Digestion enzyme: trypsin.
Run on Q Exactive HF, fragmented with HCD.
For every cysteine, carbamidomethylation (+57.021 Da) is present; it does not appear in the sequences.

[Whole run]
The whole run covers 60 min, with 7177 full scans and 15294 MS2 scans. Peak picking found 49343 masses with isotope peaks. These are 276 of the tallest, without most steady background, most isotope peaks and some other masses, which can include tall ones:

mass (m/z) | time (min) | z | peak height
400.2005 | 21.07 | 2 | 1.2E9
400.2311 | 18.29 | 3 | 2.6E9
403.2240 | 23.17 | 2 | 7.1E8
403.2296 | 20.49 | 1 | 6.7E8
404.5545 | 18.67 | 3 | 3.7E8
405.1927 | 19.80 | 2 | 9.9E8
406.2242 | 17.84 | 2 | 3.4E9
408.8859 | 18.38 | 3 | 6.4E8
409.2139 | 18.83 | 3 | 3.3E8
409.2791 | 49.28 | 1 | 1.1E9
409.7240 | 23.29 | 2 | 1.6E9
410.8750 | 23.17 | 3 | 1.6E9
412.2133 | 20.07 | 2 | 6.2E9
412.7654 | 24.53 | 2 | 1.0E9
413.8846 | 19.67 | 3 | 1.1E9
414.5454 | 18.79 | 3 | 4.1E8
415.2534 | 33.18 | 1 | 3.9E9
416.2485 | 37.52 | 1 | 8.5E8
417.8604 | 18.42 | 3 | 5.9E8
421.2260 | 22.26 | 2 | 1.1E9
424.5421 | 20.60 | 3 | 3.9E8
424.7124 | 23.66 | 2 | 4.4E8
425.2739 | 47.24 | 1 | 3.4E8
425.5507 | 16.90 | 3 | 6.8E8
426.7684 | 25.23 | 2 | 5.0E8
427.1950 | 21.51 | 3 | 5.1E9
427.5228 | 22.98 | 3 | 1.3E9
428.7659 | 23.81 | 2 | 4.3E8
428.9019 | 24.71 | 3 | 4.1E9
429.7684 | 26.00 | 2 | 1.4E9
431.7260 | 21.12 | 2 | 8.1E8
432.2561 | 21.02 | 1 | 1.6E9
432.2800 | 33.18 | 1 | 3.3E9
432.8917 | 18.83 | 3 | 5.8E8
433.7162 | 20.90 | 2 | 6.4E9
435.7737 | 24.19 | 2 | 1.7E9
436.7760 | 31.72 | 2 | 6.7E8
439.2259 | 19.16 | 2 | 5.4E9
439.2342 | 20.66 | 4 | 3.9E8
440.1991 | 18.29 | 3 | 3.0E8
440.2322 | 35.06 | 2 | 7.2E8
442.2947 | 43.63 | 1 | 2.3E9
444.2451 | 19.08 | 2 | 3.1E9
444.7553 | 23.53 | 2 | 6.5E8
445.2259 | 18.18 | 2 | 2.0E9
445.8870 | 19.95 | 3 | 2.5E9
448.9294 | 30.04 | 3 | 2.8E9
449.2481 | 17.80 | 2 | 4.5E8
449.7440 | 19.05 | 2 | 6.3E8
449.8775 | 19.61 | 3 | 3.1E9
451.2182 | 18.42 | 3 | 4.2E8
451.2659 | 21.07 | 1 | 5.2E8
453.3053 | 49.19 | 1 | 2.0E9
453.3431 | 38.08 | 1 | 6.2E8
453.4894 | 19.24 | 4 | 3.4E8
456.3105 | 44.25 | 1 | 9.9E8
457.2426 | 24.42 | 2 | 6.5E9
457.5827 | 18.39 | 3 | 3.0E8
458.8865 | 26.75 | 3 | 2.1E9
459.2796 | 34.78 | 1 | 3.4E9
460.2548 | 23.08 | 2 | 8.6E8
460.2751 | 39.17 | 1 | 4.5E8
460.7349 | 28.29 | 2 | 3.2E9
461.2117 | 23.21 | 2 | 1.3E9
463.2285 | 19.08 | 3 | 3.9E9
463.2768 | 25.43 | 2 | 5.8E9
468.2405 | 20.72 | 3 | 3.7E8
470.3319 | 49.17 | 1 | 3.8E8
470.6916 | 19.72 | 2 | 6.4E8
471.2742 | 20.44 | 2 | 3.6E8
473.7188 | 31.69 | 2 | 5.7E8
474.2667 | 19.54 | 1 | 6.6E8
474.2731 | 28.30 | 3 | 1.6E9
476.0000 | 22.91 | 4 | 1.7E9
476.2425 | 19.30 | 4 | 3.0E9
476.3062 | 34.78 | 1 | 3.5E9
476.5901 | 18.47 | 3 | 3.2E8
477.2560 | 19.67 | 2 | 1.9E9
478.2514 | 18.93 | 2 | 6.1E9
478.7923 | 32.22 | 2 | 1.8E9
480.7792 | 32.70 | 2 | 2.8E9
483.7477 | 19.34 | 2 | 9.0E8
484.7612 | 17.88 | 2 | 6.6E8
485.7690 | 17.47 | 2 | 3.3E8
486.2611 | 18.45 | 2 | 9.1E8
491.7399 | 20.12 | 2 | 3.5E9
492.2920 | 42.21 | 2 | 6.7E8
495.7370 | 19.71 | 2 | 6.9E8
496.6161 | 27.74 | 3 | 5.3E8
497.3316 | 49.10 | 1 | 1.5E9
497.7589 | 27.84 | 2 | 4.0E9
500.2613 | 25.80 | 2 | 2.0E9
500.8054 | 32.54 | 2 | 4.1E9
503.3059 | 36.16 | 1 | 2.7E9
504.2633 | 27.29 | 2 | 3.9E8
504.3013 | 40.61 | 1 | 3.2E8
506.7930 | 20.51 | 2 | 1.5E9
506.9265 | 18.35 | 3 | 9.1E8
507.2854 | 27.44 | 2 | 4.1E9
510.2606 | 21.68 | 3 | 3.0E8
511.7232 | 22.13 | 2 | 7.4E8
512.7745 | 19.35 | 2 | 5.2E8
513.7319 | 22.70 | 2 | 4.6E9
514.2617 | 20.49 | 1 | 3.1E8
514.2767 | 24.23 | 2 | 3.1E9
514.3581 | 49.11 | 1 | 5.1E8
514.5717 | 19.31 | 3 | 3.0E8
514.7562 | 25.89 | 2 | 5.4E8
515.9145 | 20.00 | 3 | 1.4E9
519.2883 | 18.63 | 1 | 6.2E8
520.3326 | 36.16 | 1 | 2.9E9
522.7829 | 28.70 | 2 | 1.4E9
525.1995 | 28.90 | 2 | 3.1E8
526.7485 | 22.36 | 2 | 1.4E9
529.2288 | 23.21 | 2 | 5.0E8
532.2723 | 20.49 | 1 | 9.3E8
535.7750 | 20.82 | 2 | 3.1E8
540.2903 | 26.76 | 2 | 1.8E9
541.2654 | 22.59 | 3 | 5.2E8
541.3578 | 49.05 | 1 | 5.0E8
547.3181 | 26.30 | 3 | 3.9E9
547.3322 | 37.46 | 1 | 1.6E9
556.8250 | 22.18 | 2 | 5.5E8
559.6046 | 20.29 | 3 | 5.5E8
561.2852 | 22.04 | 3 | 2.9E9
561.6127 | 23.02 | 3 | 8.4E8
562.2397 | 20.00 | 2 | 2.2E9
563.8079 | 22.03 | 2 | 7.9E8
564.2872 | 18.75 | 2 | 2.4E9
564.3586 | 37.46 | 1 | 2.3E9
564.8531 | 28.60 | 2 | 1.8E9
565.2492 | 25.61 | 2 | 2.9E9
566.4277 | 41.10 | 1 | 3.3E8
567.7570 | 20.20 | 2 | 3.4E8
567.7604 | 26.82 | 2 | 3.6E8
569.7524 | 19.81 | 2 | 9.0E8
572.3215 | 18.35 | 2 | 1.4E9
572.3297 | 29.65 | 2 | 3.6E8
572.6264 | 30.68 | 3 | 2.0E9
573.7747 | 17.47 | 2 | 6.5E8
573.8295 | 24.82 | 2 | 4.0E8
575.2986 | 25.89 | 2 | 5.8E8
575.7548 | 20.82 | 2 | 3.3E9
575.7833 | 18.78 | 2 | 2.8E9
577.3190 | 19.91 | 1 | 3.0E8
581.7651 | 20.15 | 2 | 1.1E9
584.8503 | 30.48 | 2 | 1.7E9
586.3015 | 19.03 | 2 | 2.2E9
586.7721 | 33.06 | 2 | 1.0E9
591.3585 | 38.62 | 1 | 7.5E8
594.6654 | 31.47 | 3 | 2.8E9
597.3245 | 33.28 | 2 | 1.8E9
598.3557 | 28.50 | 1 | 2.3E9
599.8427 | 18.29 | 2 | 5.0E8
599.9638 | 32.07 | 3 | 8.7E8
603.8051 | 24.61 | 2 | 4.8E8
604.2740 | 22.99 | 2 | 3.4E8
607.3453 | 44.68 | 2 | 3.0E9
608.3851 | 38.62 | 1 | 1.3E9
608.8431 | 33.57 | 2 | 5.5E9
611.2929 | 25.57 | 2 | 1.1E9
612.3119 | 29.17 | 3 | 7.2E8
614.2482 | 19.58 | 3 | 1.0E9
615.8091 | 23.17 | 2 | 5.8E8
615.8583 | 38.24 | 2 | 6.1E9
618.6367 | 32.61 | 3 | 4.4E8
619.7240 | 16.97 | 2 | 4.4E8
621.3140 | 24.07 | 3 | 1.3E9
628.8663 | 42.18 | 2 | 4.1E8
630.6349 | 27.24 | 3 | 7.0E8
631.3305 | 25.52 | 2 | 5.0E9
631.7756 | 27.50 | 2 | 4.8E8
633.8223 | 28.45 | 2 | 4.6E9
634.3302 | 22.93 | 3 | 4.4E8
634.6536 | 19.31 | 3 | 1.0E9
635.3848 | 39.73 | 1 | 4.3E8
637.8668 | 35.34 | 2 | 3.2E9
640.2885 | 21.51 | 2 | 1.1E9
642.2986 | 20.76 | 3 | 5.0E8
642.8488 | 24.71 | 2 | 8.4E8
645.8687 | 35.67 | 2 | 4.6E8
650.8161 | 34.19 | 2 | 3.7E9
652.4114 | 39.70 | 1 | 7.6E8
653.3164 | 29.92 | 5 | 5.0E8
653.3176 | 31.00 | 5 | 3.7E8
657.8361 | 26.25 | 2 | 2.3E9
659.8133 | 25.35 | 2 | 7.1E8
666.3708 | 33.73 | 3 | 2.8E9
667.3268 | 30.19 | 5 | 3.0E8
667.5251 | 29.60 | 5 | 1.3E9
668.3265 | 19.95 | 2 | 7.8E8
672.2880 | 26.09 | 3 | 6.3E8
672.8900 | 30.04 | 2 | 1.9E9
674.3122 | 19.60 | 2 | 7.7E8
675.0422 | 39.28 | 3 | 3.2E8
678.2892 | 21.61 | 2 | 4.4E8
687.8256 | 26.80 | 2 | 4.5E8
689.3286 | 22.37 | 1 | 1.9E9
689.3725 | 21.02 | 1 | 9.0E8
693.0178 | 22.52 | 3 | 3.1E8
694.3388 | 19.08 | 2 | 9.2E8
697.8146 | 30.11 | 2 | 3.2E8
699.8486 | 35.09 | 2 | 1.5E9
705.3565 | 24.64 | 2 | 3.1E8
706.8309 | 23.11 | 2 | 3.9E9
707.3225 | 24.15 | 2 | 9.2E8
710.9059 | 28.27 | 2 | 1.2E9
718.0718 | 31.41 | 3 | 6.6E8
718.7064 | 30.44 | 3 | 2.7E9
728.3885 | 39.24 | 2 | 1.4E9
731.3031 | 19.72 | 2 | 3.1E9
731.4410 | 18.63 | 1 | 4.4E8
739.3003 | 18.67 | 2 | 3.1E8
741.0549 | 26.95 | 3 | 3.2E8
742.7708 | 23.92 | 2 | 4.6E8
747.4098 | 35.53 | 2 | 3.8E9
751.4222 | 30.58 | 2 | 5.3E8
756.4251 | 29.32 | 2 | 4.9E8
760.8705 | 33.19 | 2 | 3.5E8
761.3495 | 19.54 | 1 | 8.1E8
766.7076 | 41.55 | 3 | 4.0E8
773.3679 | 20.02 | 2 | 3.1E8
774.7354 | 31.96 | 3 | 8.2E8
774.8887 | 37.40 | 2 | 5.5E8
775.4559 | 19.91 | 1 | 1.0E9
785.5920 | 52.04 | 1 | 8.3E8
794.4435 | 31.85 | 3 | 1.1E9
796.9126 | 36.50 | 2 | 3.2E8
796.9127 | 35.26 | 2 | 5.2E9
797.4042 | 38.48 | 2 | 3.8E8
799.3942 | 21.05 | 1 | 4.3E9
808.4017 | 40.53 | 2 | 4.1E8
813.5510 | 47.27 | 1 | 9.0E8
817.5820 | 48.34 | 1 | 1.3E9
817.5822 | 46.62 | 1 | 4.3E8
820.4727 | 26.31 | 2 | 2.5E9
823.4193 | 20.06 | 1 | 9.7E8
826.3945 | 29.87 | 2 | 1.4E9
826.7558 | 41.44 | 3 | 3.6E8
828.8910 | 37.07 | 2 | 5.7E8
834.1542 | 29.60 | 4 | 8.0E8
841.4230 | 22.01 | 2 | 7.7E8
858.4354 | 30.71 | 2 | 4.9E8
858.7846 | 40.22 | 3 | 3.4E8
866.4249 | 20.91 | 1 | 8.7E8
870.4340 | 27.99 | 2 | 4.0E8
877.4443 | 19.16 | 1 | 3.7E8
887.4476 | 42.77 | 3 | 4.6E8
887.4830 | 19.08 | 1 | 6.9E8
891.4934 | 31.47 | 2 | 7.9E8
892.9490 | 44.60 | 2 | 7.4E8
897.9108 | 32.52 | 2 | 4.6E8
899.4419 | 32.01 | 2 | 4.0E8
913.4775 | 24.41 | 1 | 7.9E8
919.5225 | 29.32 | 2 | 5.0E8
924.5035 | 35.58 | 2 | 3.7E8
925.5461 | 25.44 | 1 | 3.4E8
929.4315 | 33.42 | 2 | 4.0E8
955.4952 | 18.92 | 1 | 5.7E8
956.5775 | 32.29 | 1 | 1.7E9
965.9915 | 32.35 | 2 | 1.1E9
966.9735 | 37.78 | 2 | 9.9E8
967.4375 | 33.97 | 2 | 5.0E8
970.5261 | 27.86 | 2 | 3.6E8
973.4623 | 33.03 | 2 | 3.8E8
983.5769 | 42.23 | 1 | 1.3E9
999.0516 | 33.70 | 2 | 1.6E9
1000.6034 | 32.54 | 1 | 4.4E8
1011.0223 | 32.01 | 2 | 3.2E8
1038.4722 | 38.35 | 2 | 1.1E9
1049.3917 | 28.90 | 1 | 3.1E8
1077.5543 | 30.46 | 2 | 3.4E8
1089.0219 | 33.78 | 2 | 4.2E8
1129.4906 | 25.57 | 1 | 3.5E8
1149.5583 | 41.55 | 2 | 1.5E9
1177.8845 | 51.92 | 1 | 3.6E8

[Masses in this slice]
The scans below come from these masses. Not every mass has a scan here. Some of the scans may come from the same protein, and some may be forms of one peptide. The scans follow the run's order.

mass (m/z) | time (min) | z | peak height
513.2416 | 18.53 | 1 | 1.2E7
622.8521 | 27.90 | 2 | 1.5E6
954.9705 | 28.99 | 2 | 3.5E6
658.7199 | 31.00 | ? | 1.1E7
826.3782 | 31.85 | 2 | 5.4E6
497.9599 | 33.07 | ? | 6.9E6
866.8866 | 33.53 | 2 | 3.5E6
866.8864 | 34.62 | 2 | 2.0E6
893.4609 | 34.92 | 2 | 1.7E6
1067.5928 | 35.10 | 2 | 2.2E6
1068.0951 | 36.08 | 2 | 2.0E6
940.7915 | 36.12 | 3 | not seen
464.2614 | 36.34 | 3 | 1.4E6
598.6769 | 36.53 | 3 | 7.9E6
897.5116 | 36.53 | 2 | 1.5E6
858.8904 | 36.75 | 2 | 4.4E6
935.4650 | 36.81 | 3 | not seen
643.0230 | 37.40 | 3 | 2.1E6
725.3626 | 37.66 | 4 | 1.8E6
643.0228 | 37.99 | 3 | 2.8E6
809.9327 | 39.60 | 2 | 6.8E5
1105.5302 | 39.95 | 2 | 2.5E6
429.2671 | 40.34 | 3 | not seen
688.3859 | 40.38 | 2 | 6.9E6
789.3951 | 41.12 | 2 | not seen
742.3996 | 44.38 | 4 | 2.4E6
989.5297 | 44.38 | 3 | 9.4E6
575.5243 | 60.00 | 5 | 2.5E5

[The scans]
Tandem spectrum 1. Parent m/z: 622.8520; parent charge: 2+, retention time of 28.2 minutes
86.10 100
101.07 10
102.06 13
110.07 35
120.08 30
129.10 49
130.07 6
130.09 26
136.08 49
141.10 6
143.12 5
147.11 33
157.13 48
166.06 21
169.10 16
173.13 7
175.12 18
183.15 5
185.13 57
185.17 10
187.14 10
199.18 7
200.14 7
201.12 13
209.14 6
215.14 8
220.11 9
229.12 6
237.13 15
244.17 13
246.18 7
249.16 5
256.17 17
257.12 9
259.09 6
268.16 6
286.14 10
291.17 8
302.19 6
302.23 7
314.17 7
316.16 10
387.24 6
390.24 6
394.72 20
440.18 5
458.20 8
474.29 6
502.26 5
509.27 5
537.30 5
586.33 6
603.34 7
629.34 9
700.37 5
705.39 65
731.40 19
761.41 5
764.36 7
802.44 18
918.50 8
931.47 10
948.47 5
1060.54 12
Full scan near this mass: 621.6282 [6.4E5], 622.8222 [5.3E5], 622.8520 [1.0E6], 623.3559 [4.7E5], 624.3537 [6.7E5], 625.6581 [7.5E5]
Assigned peaks:
147.11: y1 +K
291.17: y3 +SG
390.24: y4 +V
537.30: y5 +F
705.39: y7 +PA
918.50: y9 +NV
185.13: b2 +IA
256.17: b3 +A
129.10: y1-H2O
130.09: y1-NH3
157.13: a2
141.10: internal PA-CO
169.10: internal PA
257.12: internal AAN
268.16: internal VPA
316.16: internal PAF
502.26: internal PAFVS
86.10: imm(L/I)
120.08: imm(F)
ID: IAAANVPAFVSGK 95%

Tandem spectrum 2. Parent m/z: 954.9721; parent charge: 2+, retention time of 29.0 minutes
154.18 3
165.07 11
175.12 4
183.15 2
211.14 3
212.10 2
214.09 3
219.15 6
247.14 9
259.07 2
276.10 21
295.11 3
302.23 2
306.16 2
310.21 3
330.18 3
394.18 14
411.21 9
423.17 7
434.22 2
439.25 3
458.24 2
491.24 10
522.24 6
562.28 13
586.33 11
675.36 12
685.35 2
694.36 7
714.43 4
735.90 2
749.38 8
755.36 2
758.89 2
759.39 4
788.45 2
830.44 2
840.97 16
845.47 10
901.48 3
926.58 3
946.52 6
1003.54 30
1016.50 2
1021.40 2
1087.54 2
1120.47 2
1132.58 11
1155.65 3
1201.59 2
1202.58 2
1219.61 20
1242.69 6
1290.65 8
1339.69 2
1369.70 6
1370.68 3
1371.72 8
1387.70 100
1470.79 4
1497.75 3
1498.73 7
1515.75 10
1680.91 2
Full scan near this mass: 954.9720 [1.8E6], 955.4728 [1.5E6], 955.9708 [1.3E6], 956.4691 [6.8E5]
Assigned peaks:
175.12: y1 +R
306.16: y2 +M
434.22: y4 +GA
491.24: y5 +G
562.28: y6 +A
675.36: y7 +I
788.45: y8 +I
845.47: y9 +G
946.52: y10 +T
1003.54: y11 +G
1132.58: y12 +E
1219.61: y13 +S
1290.65: y14 +A
1387.70: y15 +P
694.36: y15²⁺
1515.75: y16 +Q
247.14: b2 +VF
394.18: b3 +M(ox)
522.24: b4 +Q
1201.59: y13-H2O
1202.58: y13-NH3
1369.70: y15-H2O
1370.68: y15-NH3
685.35: y15-H2O²⁺
1497.75: y16-H2O
1498.73: y16-NH3
749.38: y16-H2O²⁺
330.18: b3-CH4SO
458.24: b4-CH4SO
219.15: a2
276.10: internal M(ox)Q
295.11: internal FM(ox)
423.17: internal FM(ox)Q
ID: VFM(ox)QPASEGTGIIAGGAMR 99%

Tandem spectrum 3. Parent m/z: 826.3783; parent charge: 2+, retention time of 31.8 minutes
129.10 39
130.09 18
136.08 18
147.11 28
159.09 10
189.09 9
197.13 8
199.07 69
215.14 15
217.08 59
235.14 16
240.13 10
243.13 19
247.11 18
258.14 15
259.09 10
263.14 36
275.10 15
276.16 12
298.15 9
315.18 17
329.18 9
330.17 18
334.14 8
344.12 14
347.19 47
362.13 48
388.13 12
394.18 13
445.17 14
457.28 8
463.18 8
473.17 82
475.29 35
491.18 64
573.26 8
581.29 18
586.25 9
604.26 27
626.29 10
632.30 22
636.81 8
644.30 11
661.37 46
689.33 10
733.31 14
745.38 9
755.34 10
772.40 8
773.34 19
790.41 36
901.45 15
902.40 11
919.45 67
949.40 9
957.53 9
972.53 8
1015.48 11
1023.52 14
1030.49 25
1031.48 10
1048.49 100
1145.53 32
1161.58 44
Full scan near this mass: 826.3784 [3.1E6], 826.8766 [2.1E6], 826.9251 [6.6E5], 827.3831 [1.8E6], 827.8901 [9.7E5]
Assigned peaks:
147.11: y1 +K
276.16: y2 +E
347.19: y3 +A
475.29: y4 +K
661.37: y5 +W
790.41: y6 +E
919.45: y7 +E
1048.49: y8 +E
1161.58: y9 +L
581.29: y9²⁺
689.33: y11²⁺ +SE
275.10: b2 +(pyro)-QY
362.13: b3 +S
491.18: b4 +E
604.26: b5 +L
733.31: b6 +E
129.10: y1-H2O
130.09: y1-NH3
258.14: y2-H2O
329.18: y3-H2O
330.17: y3-NH3
457.28: y4-H2O
772.40: y6-H2O
901.45: y7-H2O
1030.49: y8-H2O
1031.48: y8-NH3
636.81: y10-H2O²⁺
344.12: b3-H2O
473.17: b4-H2O
586.25: b5-H2O
247.11: a2
334.14: a3
463.18: a4
189.09: internal SE-CO
199.07: internal SE-H2O
215.14: internal EL-CO
217.08: internal SE
243.13: internal EL
259.09: internal EE
315.18: internal WK
388.13: internal EEE
445.17: internal EEW
573.26: internal EEWK
136.08: imm(Y)
159.09: imm(W)
ID: (pyro)-QYSELEEEWKAEK 99%

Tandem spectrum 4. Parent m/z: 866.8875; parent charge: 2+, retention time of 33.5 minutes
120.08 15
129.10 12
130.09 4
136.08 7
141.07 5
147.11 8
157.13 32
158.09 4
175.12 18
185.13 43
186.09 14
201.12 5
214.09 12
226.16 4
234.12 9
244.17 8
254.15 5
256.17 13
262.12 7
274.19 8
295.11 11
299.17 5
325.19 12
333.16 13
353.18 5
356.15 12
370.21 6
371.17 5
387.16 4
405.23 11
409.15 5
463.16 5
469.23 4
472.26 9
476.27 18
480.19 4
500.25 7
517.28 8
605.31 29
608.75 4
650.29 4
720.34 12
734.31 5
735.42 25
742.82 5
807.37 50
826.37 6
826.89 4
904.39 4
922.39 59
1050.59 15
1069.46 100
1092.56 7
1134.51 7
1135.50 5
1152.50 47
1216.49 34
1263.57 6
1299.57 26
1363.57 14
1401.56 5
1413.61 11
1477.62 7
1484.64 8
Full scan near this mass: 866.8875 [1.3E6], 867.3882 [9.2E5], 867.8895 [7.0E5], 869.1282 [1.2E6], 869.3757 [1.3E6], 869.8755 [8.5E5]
Assigned peaks: nothing assigned
ID: unidentified

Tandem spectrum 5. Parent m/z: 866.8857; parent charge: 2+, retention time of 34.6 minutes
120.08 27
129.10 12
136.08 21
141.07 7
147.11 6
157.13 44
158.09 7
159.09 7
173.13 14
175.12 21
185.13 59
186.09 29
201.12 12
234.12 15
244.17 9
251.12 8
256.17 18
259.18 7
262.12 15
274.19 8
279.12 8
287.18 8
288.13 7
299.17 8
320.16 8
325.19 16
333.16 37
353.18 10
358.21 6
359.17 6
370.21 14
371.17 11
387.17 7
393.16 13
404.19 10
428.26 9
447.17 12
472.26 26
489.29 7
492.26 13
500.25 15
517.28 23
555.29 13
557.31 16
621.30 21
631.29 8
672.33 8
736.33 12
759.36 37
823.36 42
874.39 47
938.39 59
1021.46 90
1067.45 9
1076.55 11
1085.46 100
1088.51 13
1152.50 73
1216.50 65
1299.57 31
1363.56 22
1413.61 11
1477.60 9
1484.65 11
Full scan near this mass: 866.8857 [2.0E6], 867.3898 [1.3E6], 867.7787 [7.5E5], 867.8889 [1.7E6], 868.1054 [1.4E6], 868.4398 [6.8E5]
Assigned peaks: nothing assigned
ID: none found

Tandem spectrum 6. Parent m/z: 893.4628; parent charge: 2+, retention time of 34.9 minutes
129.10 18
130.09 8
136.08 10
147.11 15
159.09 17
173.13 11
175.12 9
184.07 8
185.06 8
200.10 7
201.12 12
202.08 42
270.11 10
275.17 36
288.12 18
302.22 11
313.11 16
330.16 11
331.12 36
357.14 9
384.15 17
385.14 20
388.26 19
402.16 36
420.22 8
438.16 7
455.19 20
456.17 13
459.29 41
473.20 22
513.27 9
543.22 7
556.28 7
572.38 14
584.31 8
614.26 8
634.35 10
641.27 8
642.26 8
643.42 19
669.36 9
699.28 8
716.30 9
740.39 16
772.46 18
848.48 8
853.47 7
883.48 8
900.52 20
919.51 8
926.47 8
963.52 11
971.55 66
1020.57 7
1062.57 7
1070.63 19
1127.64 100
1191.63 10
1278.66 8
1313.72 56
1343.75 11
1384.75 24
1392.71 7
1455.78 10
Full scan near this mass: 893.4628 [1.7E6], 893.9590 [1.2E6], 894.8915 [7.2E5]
Assigned peaks:
147.11: y1 +K
275.17: y3 +GA
388.26: y4 +I
459.29: y5 +A
572.38: y6 +I
643.42: y7 +A
772.46: y8 +E
900.52: y9 +Q
971.55: y10 +A
1070.63: y11 +V
1127.64: y12 +G
1313.72: y13 +W
1384.75: y14 +A
1455.78: y15 +A
202.08: b2 +NS
331.12: b3 +E
402.16: b4 +A
473.20: b5 +A
716.30: b7 +WG
129.10: y1-H2O
130.09: y1-NH3
201.12: y2-NH3
883.48: y9-NH3
184.07: b2-H2O
185.06: b2-NH3
313.11: b3-H2O
384.15: b4-H2O
385.14: b4-NH3
455.19: b5-H2O
456.17: b5-NH3
641.27: b6-H2O
642.26: b6-NH3
699.28: b7-NH3
200.10: internal AQ
270.11: internal SEA-H2O
288.12: internal SEA
159.09: imm(W)
ID: NSEAAWGVAQEAIAIGAK 99%

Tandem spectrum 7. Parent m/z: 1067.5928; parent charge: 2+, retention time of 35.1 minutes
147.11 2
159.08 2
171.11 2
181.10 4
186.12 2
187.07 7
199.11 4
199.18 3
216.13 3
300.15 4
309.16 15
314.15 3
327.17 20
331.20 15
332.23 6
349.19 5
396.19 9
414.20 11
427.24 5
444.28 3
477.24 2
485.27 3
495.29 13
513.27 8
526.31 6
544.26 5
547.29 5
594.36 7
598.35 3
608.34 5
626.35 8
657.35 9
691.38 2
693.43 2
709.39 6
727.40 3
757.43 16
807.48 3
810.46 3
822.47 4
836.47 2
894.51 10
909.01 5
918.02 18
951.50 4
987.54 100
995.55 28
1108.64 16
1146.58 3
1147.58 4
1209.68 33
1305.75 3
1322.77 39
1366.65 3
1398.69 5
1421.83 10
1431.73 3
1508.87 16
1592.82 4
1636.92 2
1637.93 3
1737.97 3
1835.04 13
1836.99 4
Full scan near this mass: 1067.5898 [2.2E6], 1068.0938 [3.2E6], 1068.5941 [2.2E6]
Assigned peaks:
147.11: y1 +K
332.23: y3 +GK
495.29: y4 +Y
594.36: y5 +V
693.43: y6 +V
807.48: y7 +N
894.51: y8 +S
995.55: y9 +T
1108.64: y10 +I
1209.68: y11 +T
1322.77: y12 +L
1421.83: y13 +V
1508.87: y14 +S
1636.92: y15 +Q
1737.97: y16 +T
1835.04: y17 +P
918.02: y17²⁺
187.07: b2 +N(deam)A
300.15: b3 +I
1305.75: y12-NH3
810.46: y15-NH3²⁺
909.01: y17-H2O²⁺
159.08: a2
171.11: internal PT-CO
181.10: internal PT-H2O
186.12: internal GK
199.11: internal PT
309.16: internal PTQ-H2O
327.17: internal PTQ
349.19: internal YGK
414.20: internal PTQS
513.27: internal PTQSV
626.35: internal PTQSVL
1637.93: y15 isotope
ID: N(deam)AIPTQSVLTITSNVVYGKK 95%

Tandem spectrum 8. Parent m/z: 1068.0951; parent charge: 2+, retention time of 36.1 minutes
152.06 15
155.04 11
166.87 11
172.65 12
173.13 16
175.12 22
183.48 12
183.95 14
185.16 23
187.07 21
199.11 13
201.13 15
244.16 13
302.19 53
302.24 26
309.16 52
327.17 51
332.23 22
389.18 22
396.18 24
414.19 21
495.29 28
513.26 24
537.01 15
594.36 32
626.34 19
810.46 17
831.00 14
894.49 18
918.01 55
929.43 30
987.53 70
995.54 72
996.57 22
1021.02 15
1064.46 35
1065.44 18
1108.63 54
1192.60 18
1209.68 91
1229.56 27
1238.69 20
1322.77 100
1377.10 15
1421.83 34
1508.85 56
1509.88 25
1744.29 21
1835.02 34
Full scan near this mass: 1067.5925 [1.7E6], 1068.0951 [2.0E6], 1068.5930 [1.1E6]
Assigned peaks:
332.23: y3 +GKK
495.29: y4 +Y
594.36: y5 +V
894.49: y8 +SNV
995.54: y9 +T
1108.63: y10 +I
1209.68: y11 +T
1322.77: y12 +L
1421.83: y13 +V
1508.85: y14 +S
1835.02: y17 +PTQ
918.01: y17²⁺
187.07: b2 +N(deam)A
810.46: y15-NH3²⁺
199.11: internal PT
309.16: internal PTQ-H2O
327.17: internal PTQ
414.19: internal PTQS
513.26: internal PTQSV
626.34: internal PTQSVL
ID: N(deam)AIPTQSVLTITSNVVYGKK picked at isotope +1 90%

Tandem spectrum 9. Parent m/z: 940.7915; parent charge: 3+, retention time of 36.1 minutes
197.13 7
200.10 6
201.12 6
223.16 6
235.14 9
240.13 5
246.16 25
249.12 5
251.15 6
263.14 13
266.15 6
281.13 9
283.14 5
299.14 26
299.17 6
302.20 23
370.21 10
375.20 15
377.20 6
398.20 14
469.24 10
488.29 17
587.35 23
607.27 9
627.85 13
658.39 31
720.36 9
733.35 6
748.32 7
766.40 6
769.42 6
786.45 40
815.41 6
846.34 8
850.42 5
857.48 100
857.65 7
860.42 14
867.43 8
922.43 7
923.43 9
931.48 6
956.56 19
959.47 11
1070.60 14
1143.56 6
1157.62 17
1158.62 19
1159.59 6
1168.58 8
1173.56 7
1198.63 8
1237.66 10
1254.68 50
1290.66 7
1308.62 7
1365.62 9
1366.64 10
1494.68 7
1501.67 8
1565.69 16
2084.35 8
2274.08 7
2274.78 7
Assigned peaks:
246.16: y2 +AR
375.20: y3 +E
488.29: y4 +I
587.35: y5 +V
658.39: y6 +A
786.45: y7 +Q
857.48: y8 +A
956.56: y9 +V
1070.60: y10 +N
769.42: y7-NH3
1365.62: y24-NH3²⁺
283.14: internal APN
299.17: internal VAQ
370.21: internal VAQA
ID: ASYSM(ox)EFLKYDDAPNNVAQAVIEAR picked at isotope +2 75%; or ASYSMEFLKYDDAP(ox)NNVAQAVIEAR picked at isotope +2 10%
The doubt is over which residue is modified.

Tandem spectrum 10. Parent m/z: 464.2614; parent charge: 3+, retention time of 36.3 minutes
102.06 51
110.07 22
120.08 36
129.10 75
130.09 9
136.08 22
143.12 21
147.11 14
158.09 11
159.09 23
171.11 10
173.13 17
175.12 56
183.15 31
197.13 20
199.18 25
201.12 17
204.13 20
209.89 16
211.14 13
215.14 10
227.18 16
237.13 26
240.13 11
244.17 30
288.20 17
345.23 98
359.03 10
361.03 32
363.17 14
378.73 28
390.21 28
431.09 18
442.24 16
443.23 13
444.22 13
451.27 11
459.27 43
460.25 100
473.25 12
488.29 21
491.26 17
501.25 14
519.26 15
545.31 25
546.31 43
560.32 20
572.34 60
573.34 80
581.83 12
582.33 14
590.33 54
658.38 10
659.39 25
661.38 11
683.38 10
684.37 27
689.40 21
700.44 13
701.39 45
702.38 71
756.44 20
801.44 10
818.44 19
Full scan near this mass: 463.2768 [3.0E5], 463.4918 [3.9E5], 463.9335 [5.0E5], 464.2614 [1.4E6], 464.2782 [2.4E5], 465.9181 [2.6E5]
Assigned peaks:
175.12: y1 +R
288.20: y2 +I
345.23: y3 +G
460.25: y4 +N(deam)
573.34: y5 +L
702.38: y6 +E
801.44: y7 +V
590.33: b6
689.40: b7 +V
818.44: b8 +E
158.09: y1-NH3
442.24: y4-H2O
443.23: y4-NH3
684.37: y6-H2O
211.14: b2-NH3
363.17: internal GGFT
390.21: internal KGGF
102.06: imm(E)
120.08: imm(F)
ID: VKGGFTVELN(deam)GIR 95%

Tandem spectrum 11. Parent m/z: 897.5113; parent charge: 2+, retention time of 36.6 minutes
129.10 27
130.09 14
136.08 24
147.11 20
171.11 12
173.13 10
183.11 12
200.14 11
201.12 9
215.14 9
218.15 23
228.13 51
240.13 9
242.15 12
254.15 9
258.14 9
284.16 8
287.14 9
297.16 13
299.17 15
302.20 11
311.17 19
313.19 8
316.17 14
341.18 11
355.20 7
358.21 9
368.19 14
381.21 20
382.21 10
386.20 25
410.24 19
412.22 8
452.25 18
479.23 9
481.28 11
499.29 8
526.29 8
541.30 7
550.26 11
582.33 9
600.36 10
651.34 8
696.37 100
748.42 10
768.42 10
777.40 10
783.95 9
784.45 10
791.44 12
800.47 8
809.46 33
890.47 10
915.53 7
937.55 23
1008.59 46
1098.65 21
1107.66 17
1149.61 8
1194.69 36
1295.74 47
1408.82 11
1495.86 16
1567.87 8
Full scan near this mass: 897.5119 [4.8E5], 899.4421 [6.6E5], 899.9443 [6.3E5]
Assigned peaks:
147.11: y1 +K
218.15: y2 +A
381.21: y3 +Y
452.25: y4 +A
696.37: y6 +PF
809.46: y7 +L
937.55: y8 +K
1008.59: y9 +A
1107.66: y10 +V
1194.69: y11 +S
1295.74: y12 +T
1408.82: y13 +L
1495.86: y14 +S
748.42: y14²⁺
783.95: y15²⁺ +A
228.13: b3 +GAV
299.17: b4 +A
386.20: b5 +S
499.29: b6 +L
1098.65: b12
129.10: y1-H2O
130.09: y1-NH3
201.12: y2-NH3
368.19: b5-H2O
481.28: b6-H2O
768.42: b9-H2O
200.14: a3
358.21: a5
171.11: internal AV
215.14: internal LT
240.13: internal VAS-H2O
242.15: internal AVA
258.14: internal VAS
316.17: internal PFA
479.23: internal PFAY
136.08: imm(Y)
784.45: y15²⁺ isotope
ID: GAVASLTSVAKLPFAYAK 99%

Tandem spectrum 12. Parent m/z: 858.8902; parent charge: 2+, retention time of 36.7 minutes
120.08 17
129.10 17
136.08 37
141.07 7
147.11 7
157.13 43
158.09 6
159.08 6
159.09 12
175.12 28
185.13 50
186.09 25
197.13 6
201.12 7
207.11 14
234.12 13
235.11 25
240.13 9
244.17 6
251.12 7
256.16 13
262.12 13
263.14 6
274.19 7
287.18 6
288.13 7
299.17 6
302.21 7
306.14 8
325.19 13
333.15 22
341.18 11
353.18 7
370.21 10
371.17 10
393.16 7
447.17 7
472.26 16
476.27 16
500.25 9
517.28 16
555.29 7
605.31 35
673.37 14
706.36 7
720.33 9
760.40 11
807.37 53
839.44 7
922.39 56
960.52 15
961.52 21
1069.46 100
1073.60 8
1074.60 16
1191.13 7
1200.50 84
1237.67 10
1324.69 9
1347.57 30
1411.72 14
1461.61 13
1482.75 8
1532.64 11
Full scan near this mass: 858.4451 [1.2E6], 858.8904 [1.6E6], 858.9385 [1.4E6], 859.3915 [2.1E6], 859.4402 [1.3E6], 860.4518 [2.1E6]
Assigned peaks: nothing assigned
ID: none found

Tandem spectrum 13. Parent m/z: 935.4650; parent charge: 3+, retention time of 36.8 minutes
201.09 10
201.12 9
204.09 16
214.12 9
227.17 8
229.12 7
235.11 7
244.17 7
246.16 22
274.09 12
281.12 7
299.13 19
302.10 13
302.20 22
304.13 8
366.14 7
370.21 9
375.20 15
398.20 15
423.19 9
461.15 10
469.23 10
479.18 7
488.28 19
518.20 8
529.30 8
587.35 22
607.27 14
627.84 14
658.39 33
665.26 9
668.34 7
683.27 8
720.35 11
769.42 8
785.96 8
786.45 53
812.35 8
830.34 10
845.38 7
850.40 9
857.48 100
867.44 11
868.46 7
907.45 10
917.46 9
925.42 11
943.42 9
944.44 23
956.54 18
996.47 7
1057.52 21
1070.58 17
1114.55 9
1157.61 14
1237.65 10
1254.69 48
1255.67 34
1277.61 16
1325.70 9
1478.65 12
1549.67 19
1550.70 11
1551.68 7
Assigned peaks:
246.16: y2 +AR
375.20: y3 +E
488.28: y4 +I
587.35: y5 +V
658.39: y6 +A
786.45: y7 +Q
857.48: y8 +A
956.54: y9 +V
1070.58: y10 +N
1057.52: b9
769.42: y7-NH3
304.13: b3-H2O
302.10: internal DDA
370.21: internal VAQA
ID: ASYSMEFLKYDDAPNNVAQAVIEAR picked at isotope +2 80%; or ASYSMEFLKYDDAPN(deam)NVAQAVIEAR picked at isotope +1 5%
A deamidated peptide is hard to tell from a heavier isotope of the unmodified one.

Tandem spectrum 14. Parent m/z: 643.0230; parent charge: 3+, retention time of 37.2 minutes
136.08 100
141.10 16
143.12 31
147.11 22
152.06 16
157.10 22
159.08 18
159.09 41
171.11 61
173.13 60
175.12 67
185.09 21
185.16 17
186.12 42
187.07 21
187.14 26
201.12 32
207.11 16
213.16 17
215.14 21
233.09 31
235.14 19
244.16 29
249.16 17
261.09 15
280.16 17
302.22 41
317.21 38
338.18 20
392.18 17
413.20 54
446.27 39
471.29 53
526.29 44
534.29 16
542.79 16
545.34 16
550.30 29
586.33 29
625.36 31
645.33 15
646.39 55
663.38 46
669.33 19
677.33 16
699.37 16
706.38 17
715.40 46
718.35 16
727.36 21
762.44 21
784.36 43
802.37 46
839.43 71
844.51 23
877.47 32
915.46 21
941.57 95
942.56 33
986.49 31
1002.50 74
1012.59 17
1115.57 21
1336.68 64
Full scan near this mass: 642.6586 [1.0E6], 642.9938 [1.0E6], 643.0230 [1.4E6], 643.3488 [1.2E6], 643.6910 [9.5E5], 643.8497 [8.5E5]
Assigned peaks: nothing assigned
ID: unassigned

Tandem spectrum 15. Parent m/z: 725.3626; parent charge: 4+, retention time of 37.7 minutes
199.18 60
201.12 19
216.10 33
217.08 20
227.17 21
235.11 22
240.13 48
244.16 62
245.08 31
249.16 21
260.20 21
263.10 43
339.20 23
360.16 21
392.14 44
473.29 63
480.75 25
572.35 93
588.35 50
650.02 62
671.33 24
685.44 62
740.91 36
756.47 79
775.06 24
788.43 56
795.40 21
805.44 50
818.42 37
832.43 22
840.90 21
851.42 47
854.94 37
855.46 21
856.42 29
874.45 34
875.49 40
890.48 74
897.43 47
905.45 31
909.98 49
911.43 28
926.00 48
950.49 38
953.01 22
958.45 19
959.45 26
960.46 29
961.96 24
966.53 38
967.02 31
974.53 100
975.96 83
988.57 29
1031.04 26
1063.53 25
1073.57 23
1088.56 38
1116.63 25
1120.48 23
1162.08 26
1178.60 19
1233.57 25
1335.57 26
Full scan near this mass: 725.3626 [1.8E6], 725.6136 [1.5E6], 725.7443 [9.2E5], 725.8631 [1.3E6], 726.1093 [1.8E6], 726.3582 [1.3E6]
Assigned peaks:
473.29: y5
572.35: y6 +V
685.44: y7 +I
756.47: y8 +A
788.43: y15²⁺
874.45: y17²⁺ +GD
909.98: y18²⁺ +A
966.53: y19²⁺ +L
1031.04: y20²⁺ +E
1088.56: y21²⁺ +D
1162.08: y22²⁺ +F
775.06: y22³⁺
856.42: y24³⁺ +DE
905.45: y25³⁺ +F
1233.57: b23-NH3²⁺
392.14: internal FDE
ID: LAFDEFDELAGDRAYADDKAIVGGIAR 99%

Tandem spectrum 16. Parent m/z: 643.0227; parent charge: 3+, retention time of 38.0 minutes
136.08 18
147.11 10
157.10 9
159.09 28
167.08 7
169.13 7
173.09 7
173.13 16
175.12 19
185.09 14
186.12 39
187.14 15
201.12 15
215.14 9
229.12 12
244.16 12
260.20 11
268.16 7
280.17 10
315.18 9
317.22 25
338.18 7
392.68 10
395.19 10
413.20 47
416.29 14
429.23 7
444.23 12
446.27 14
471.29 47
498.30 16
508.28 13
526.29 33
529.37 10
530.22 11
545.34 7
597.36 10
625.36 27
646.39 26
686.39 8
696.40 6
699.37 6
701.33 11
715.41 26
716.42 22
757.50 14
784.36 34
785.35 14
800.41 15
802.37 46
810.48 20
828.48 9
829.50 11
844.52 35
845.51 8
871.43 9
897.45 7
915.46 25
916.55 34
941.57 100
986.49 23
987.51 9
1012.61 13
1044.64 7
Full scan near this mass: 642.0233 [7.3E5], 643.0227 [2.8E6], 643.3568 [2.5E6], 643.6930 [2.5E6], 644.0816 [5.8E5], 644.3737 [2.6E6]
Assigned peaks: nothing assigned
ID: unidentified

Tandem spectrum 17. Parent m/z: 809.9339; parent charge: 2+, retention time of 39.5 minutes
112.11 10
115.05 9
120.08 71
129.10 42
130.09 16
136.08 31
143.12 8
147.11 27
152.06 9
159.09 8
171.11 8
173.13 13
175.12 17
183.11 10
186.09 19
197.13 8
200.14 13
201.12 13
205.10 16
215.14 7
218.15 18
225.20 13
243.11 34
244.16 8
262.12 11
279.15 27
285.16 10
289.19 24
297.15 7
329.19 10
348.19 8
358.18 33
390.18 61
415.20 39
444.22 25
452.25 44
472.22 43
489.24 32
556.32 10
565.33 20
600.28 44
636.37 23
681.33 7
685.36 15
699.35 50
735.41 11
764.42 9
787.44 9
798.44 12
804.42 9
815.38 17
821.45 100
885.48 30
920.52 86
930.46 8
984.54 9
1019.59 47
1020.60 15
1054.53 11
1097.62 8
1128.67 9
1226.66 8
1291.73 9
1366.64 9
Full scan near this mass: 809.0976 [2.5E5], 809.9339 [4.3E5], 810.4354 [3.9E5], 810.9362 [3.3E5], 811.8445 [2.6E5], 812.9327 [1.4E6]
Assigned peaks:
147.11: y1 +K
218.15: y2 +A
289.19: y3 +A
452.25: y4 +Y
565.33: y5 +L
636.37: y6 +A
764.42: y7 +Q
821.45: y8 +G
920.52: y9 +V
1019.59: y10 +V
358.18: b3 +(pyro)-QVF
415.20: b4 +G
472.22: b5 +G
600.28: b6 +Q
699.35: b7 +V
1054.53: b11
129.10: y1-H2O
130.09: y1-NH3
200.14: y2-H2O
201.12: y2-NH3
804.42: y8-NH3
681.33: b7-H2O
183.11: a2
444.22: a5
115.05: internal GG
186.09: internal GQ
205.10: internal FG
243.11: internal GGQ
262.12: internal FGG
285.16: internal GQV
348.19: internal ALY
390.18: internal FGGQ
120.08: imm(F)
136.08: imm(Y)
ID: (pyro)-QVFGGQVVGQALYAAK 99%

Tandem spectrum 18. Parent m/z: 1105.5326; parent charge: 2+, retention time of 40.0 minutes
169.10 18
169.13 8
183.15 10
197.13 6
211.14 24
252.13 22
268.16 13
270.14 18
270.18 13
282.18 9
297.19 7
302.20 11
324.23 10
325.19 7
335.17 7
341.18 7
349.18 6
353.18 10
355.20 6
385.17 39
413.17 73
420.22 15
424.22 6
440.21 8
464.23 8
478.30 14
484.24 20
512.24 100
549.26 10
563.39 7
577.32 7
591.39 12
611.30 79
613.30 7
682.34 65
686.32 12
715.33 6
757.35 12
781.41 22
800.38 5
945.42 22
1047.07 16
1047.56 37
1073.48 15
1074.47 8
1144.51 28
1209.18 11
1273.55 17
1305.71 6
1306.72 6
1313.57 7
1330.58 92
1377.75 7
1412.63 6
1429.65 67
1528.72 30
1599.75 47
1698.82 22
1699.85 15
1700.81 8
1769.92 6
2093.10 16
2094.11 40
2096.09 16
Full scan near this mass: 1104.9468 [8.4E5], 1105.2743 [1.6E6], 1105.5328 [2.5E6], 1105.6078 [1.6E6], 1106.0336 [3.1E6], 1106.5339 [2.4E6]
Assigned peaks:
349.18: y3 +SSR
420.22: y4 +A
549.26: y5 +E
686.32: y6 +H
757.35: y7 +A
945.42: y9 +GM
1073.48: y10 +Q
1144.51: y11 +A
1330.58: y13 +GE
1429.65: y14 +V
715.33: y14²⁺
1528.72: y15 +V
1599.75: y16 +A
800.38: y16²⁺
1698.82: y17 +V
413.17: b4
512.24: b5 +V
611.30: b6 +V
682.34: b7 +A
781.41: b8 +V
1412.63: y14-NH3
385.17: a4
484.24: a5
270.18: internal VVA
ID: (pyro)-QSDVVVAVVGEAQGMAHEASSR 99%

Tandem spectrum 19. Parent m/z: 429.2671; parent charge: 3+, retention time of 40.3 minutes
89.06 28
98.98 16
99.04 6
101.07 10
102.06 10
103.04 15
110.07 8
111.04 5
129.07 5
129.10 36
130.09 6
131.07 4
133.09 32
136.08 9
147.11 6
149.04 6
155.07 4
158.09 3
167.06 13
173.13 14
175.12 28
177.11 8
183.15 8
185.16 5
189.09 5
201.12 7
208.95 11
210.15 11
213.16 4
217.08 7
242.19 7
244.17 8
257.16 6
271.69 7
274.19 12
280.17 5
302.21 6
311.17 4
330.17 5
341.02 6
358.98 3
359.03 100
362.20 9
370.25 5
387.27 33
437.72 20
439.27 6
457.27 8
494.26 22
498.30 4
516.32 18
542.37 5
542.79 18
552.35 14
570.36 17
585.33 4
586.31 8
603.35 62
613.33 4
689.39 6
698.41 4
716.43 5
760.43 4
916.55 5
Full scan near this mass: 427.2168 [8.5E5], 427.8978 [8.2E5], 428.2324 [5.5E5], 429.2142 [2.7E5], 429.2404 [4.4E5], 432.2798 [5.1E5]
Assigned peaks:
175.12: y1 +R
274.19: y2 +V
387.27: y3 +L
516.32: y4 +E
603.35: y5 +S
716.43: y6 +L
916.55: y8 +SI
129.07: b2 +GA
370.25: b4 +LK
457.27: b5 +S
570.36: b6 +I
158.09: y1-NH3
257.16: y2-NH3
498.30: y4-H2O
585.33: y5-H2O
177.11: b4-NH3²⁺
439.27: b5-H2O
552.35: b6-H2O
101.07: a2
542.37: a6
330.17: internal LSE
102.06: imm(E)
ID: GALKSILSELVR 99%

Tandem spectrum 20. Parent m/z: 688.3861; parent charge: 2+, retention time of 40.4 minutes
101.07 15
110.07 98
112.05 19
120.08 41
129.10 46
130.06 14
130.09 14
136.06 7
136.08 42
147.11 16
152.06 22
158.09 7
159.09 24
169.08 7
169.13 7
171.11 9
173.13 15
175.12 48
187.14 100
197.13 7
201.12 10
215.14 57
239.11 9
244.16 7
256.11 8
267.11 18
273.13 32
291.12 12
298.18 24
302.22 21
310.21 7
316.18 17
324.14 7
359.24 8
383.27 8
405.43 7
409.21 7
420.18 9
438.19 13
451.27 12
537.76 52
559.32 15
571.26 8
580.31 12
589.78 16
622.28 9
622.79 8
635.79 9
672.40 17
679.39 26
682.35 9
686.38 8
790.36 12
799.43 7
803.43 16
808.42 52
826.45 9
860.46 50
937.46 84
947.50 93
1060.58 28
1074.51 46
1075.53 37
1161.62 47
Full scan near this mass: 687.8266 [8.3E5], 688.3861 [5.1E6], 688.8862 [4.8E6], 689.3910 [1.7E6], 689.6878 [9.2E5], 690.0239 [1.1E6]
Assigned peaks:
175.12: y1 +R
359.24: y3 +AI
559.32: y5 +AE
672.40: y6 +L
860.46: y8 +GM
947.50: y9 +S
1060.58: y10 +L
1161.62: y11 +T
215.14: b2 +TL
316.18: b3 +T
158.09: y1-NH3
197.13: b2-H2O
298.18: b3-H2O
187.14: a2
ID: TLTLSGMLAEAIR 99%
Probable second peptide in the scan: NWHEEVELYR/2 at m/z 687.82, with b3 438.19, y3 451.27, y4 580.31, y6 808.42, y7 937.46

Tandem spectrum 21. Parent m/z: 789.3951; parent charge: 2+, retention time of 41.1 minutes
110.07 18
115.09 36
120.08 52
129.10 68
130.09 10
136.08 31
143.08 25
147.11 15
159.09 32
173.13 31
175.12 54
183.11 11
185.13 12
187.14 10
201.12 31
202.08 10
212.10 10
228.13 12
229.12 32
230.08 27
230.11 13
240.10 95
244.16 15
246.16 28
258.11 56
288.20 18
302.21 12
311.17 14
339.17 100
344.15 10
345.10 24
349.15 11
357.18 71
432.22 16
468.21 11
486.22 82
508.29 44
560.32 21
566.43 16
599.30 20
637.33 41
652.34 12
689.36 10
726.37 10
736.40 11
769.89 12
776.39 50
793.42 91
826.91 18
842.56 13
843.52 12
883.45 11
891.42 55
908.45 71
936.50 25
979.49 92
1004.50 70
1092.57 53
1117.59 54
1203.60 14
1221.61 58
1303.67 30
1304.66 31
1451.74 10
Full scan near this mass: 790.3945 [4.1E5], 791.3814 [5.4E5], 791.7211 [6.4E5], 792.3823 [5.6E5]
Assigned peaks:
175.12: y1 +R
288.20: y2 +L
508.29: y4 +GY
637.33: y5 +E
736.40: y6 +V
793.42: y7 +G
908.45: y8 +D
979.49: y9 +A
1092.57: y10 +L
1221.61: y11 +E
258.11: b3 +(fo)-GAT
357.18: b4 +V
486.22: b5 +E
599.30: b6 +L
776.39: y7-NH3
891.42: y8-NH3
1203.60: y11-H2O
240.10: b3-H2O
339.17: b4-H2O
468.21: b5-H2O
230.11: a3
173.13: internal TV-CO
183.11: internal TV-H2O
185.13: internal LA
201.12: internal TV
229.12: internal VE
136.08: imm(Y)
ID: (fo)-GATVELADGVEGYLR 75%; or GAT(fo)VELADGVEGYLR 10%
The doubt is over which residue is modified.

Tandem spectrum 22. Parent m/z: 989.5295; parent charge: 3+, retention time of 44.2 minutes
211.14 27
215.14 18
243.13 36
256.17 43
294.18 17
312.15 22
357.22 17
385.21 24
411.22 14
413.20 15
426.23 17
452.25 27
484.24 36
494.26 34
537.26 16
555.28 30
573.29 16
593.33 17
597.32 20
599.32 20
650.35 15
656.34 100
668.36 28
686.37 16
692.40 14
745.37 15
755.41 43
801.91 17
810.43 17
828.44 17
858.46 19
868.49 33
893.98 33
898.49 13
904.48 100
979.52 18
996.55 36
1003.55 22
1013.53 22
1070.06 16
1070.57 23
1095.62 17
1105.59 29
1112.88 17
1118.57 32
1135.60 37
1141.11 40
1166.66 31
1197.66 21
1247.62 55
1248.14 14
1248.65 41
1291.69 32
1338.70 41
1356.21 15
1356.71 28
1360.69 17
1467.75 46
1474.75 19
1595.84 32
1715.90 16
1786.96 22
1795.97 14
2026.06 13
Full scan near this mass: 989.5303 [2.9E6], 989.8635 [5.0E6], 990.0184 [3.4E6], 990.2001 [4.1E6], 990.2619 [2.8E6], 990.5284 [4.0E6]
Assigned peaks:
294.18: y2 +FK
452.25: y4 +GT
599.32: y5 +F
656.34: y6 +G
755.41: y7 +V
868.49: y8 +L
996.55: y9 +Q
1095.62: y10 +V
1166.66: y11 +A
1338.70: y13 +GD
1467.75: y14 +E
1595.84: y15 +K
1795.97: y17 +SL
898.49: y17²⁺
2026.06: y19 +TE
1013.53: y19²⁺
1070.06: y20²⁺ +I
1105.59: y21²⁺ +A
1141.11: y22²⁺ +A
1197.66: y23²⁺ +L
1291.69: y25²⁺ +ST
1356.21: y26²⁺ +E
904.48: y26³⁺
256.17: b3 +AAL
385.21: b4 +E
573.29: b6 +ST
686.37: b7 +L
828.44: b9 +AA
426.23: y8-NH3²⁺
979.52: y9-NH3
555.28: b6-H2O
668.36: b7-H2O
810.43: b9-H2O
357.22: a4
215.14: internal TL
243.13: internal LE
1070.57: y20²⁺ isotope
1356.71: y26²⁺ isotope
ID: AALESTLAAITESLKEGDAVQLVGFGTFK 99%

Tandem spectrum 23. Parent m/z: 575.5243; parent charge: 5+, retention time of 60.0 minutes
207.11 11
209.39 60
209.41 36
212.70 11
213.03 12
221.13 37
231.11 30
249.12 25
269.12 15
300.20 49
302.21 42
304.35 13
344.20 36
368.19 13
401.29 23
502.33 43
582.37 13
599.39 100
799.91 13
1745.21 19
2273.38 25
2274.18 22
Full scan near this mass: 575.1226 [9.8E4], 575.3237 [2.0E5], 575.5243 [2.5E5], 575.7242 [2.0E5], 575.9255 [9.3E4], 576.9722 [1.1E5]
Assigned peaks:
401.29: y3 +ILR
502.33: y4 +T
599.39: y5 +P
300.20: y5²⁺
249.12: b2 +FT
231.11: b2-H2O
344.20: b3-H2O
221.13: a2
269.12: internal PGN
368.19: internal PGNV
ID: FTIAASFGNVHGVYKPGNVVLTPTILR picked at isotope +2 55%

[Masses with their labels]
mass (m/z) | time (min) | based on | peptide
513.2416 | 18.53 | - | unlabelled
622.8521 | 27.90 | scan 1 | IAAANVPAFVSGK
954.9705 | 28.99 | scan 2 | VFM(ox)QPASEGTGIIAGGAMR
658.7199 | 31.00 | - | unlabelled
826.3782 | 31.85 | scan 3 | (pyro)-QYSELEEEWKAEK
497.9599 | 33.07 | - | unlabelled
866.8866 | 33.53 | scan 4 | unlabelled
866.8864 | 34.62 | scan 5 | unlabelled
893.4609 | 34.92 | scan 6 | NSEAAWGVAQEAIAIGAK
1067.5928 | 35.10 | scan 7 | N(deam)AIPTQSVLTITSNVVYGKK
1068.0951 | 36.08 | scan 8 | N(deam)AIPTQSVLTITSNVVYGKK picked at isotope +1
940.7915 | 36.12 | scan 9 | ASYSM(ox)EFLKYDDAPNNVAQAVIEAR picked at isotope +2 (site uncertain)
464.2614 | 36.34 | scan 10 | VKGGFTVELN(deam)GIR
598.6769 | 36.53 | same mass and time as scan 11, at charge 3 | GAVASLTSVAKLPFAYAK
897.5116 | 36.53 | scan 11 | GAVASLTSVAKLPFAYAK
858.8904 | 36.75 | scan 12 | unlabelled
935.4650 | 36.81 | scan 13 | ASYSMEFLKYDDAPNNVAQAVIEAR picked at isotope +2 (uncertain)
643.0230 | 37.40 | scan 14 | unlabelled
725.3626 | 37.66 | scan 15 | LAFDEFDELAGDRAYADDKAIVGGIAR
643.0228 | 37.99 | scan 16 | unlabelled
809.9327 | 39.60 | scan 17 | (pyro)-QVFGGQVVGQALYAAK
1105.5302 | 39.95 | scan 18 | (pyro)-QSDVVVAVVGEAQGMAHEASSR
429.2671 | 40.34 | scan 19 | GALKSILSELVR
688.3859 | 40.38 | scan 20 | TLTLSGMLAEAIR
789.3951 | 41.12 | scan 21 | (fo)-GATVELADGVEGYLR (site uncertain)
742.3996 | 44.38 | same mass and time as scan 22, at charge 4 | AALESTLAAITESLKEGDAVQLVGFGTFK
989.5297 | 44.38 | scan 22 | AALESTLAAITESLKEGDAVQLVGFGTFK
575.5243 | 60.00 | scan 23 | FTIAASFGNVHGVYKPGNVVLTPTILR picked at isotope +2 (uncertain)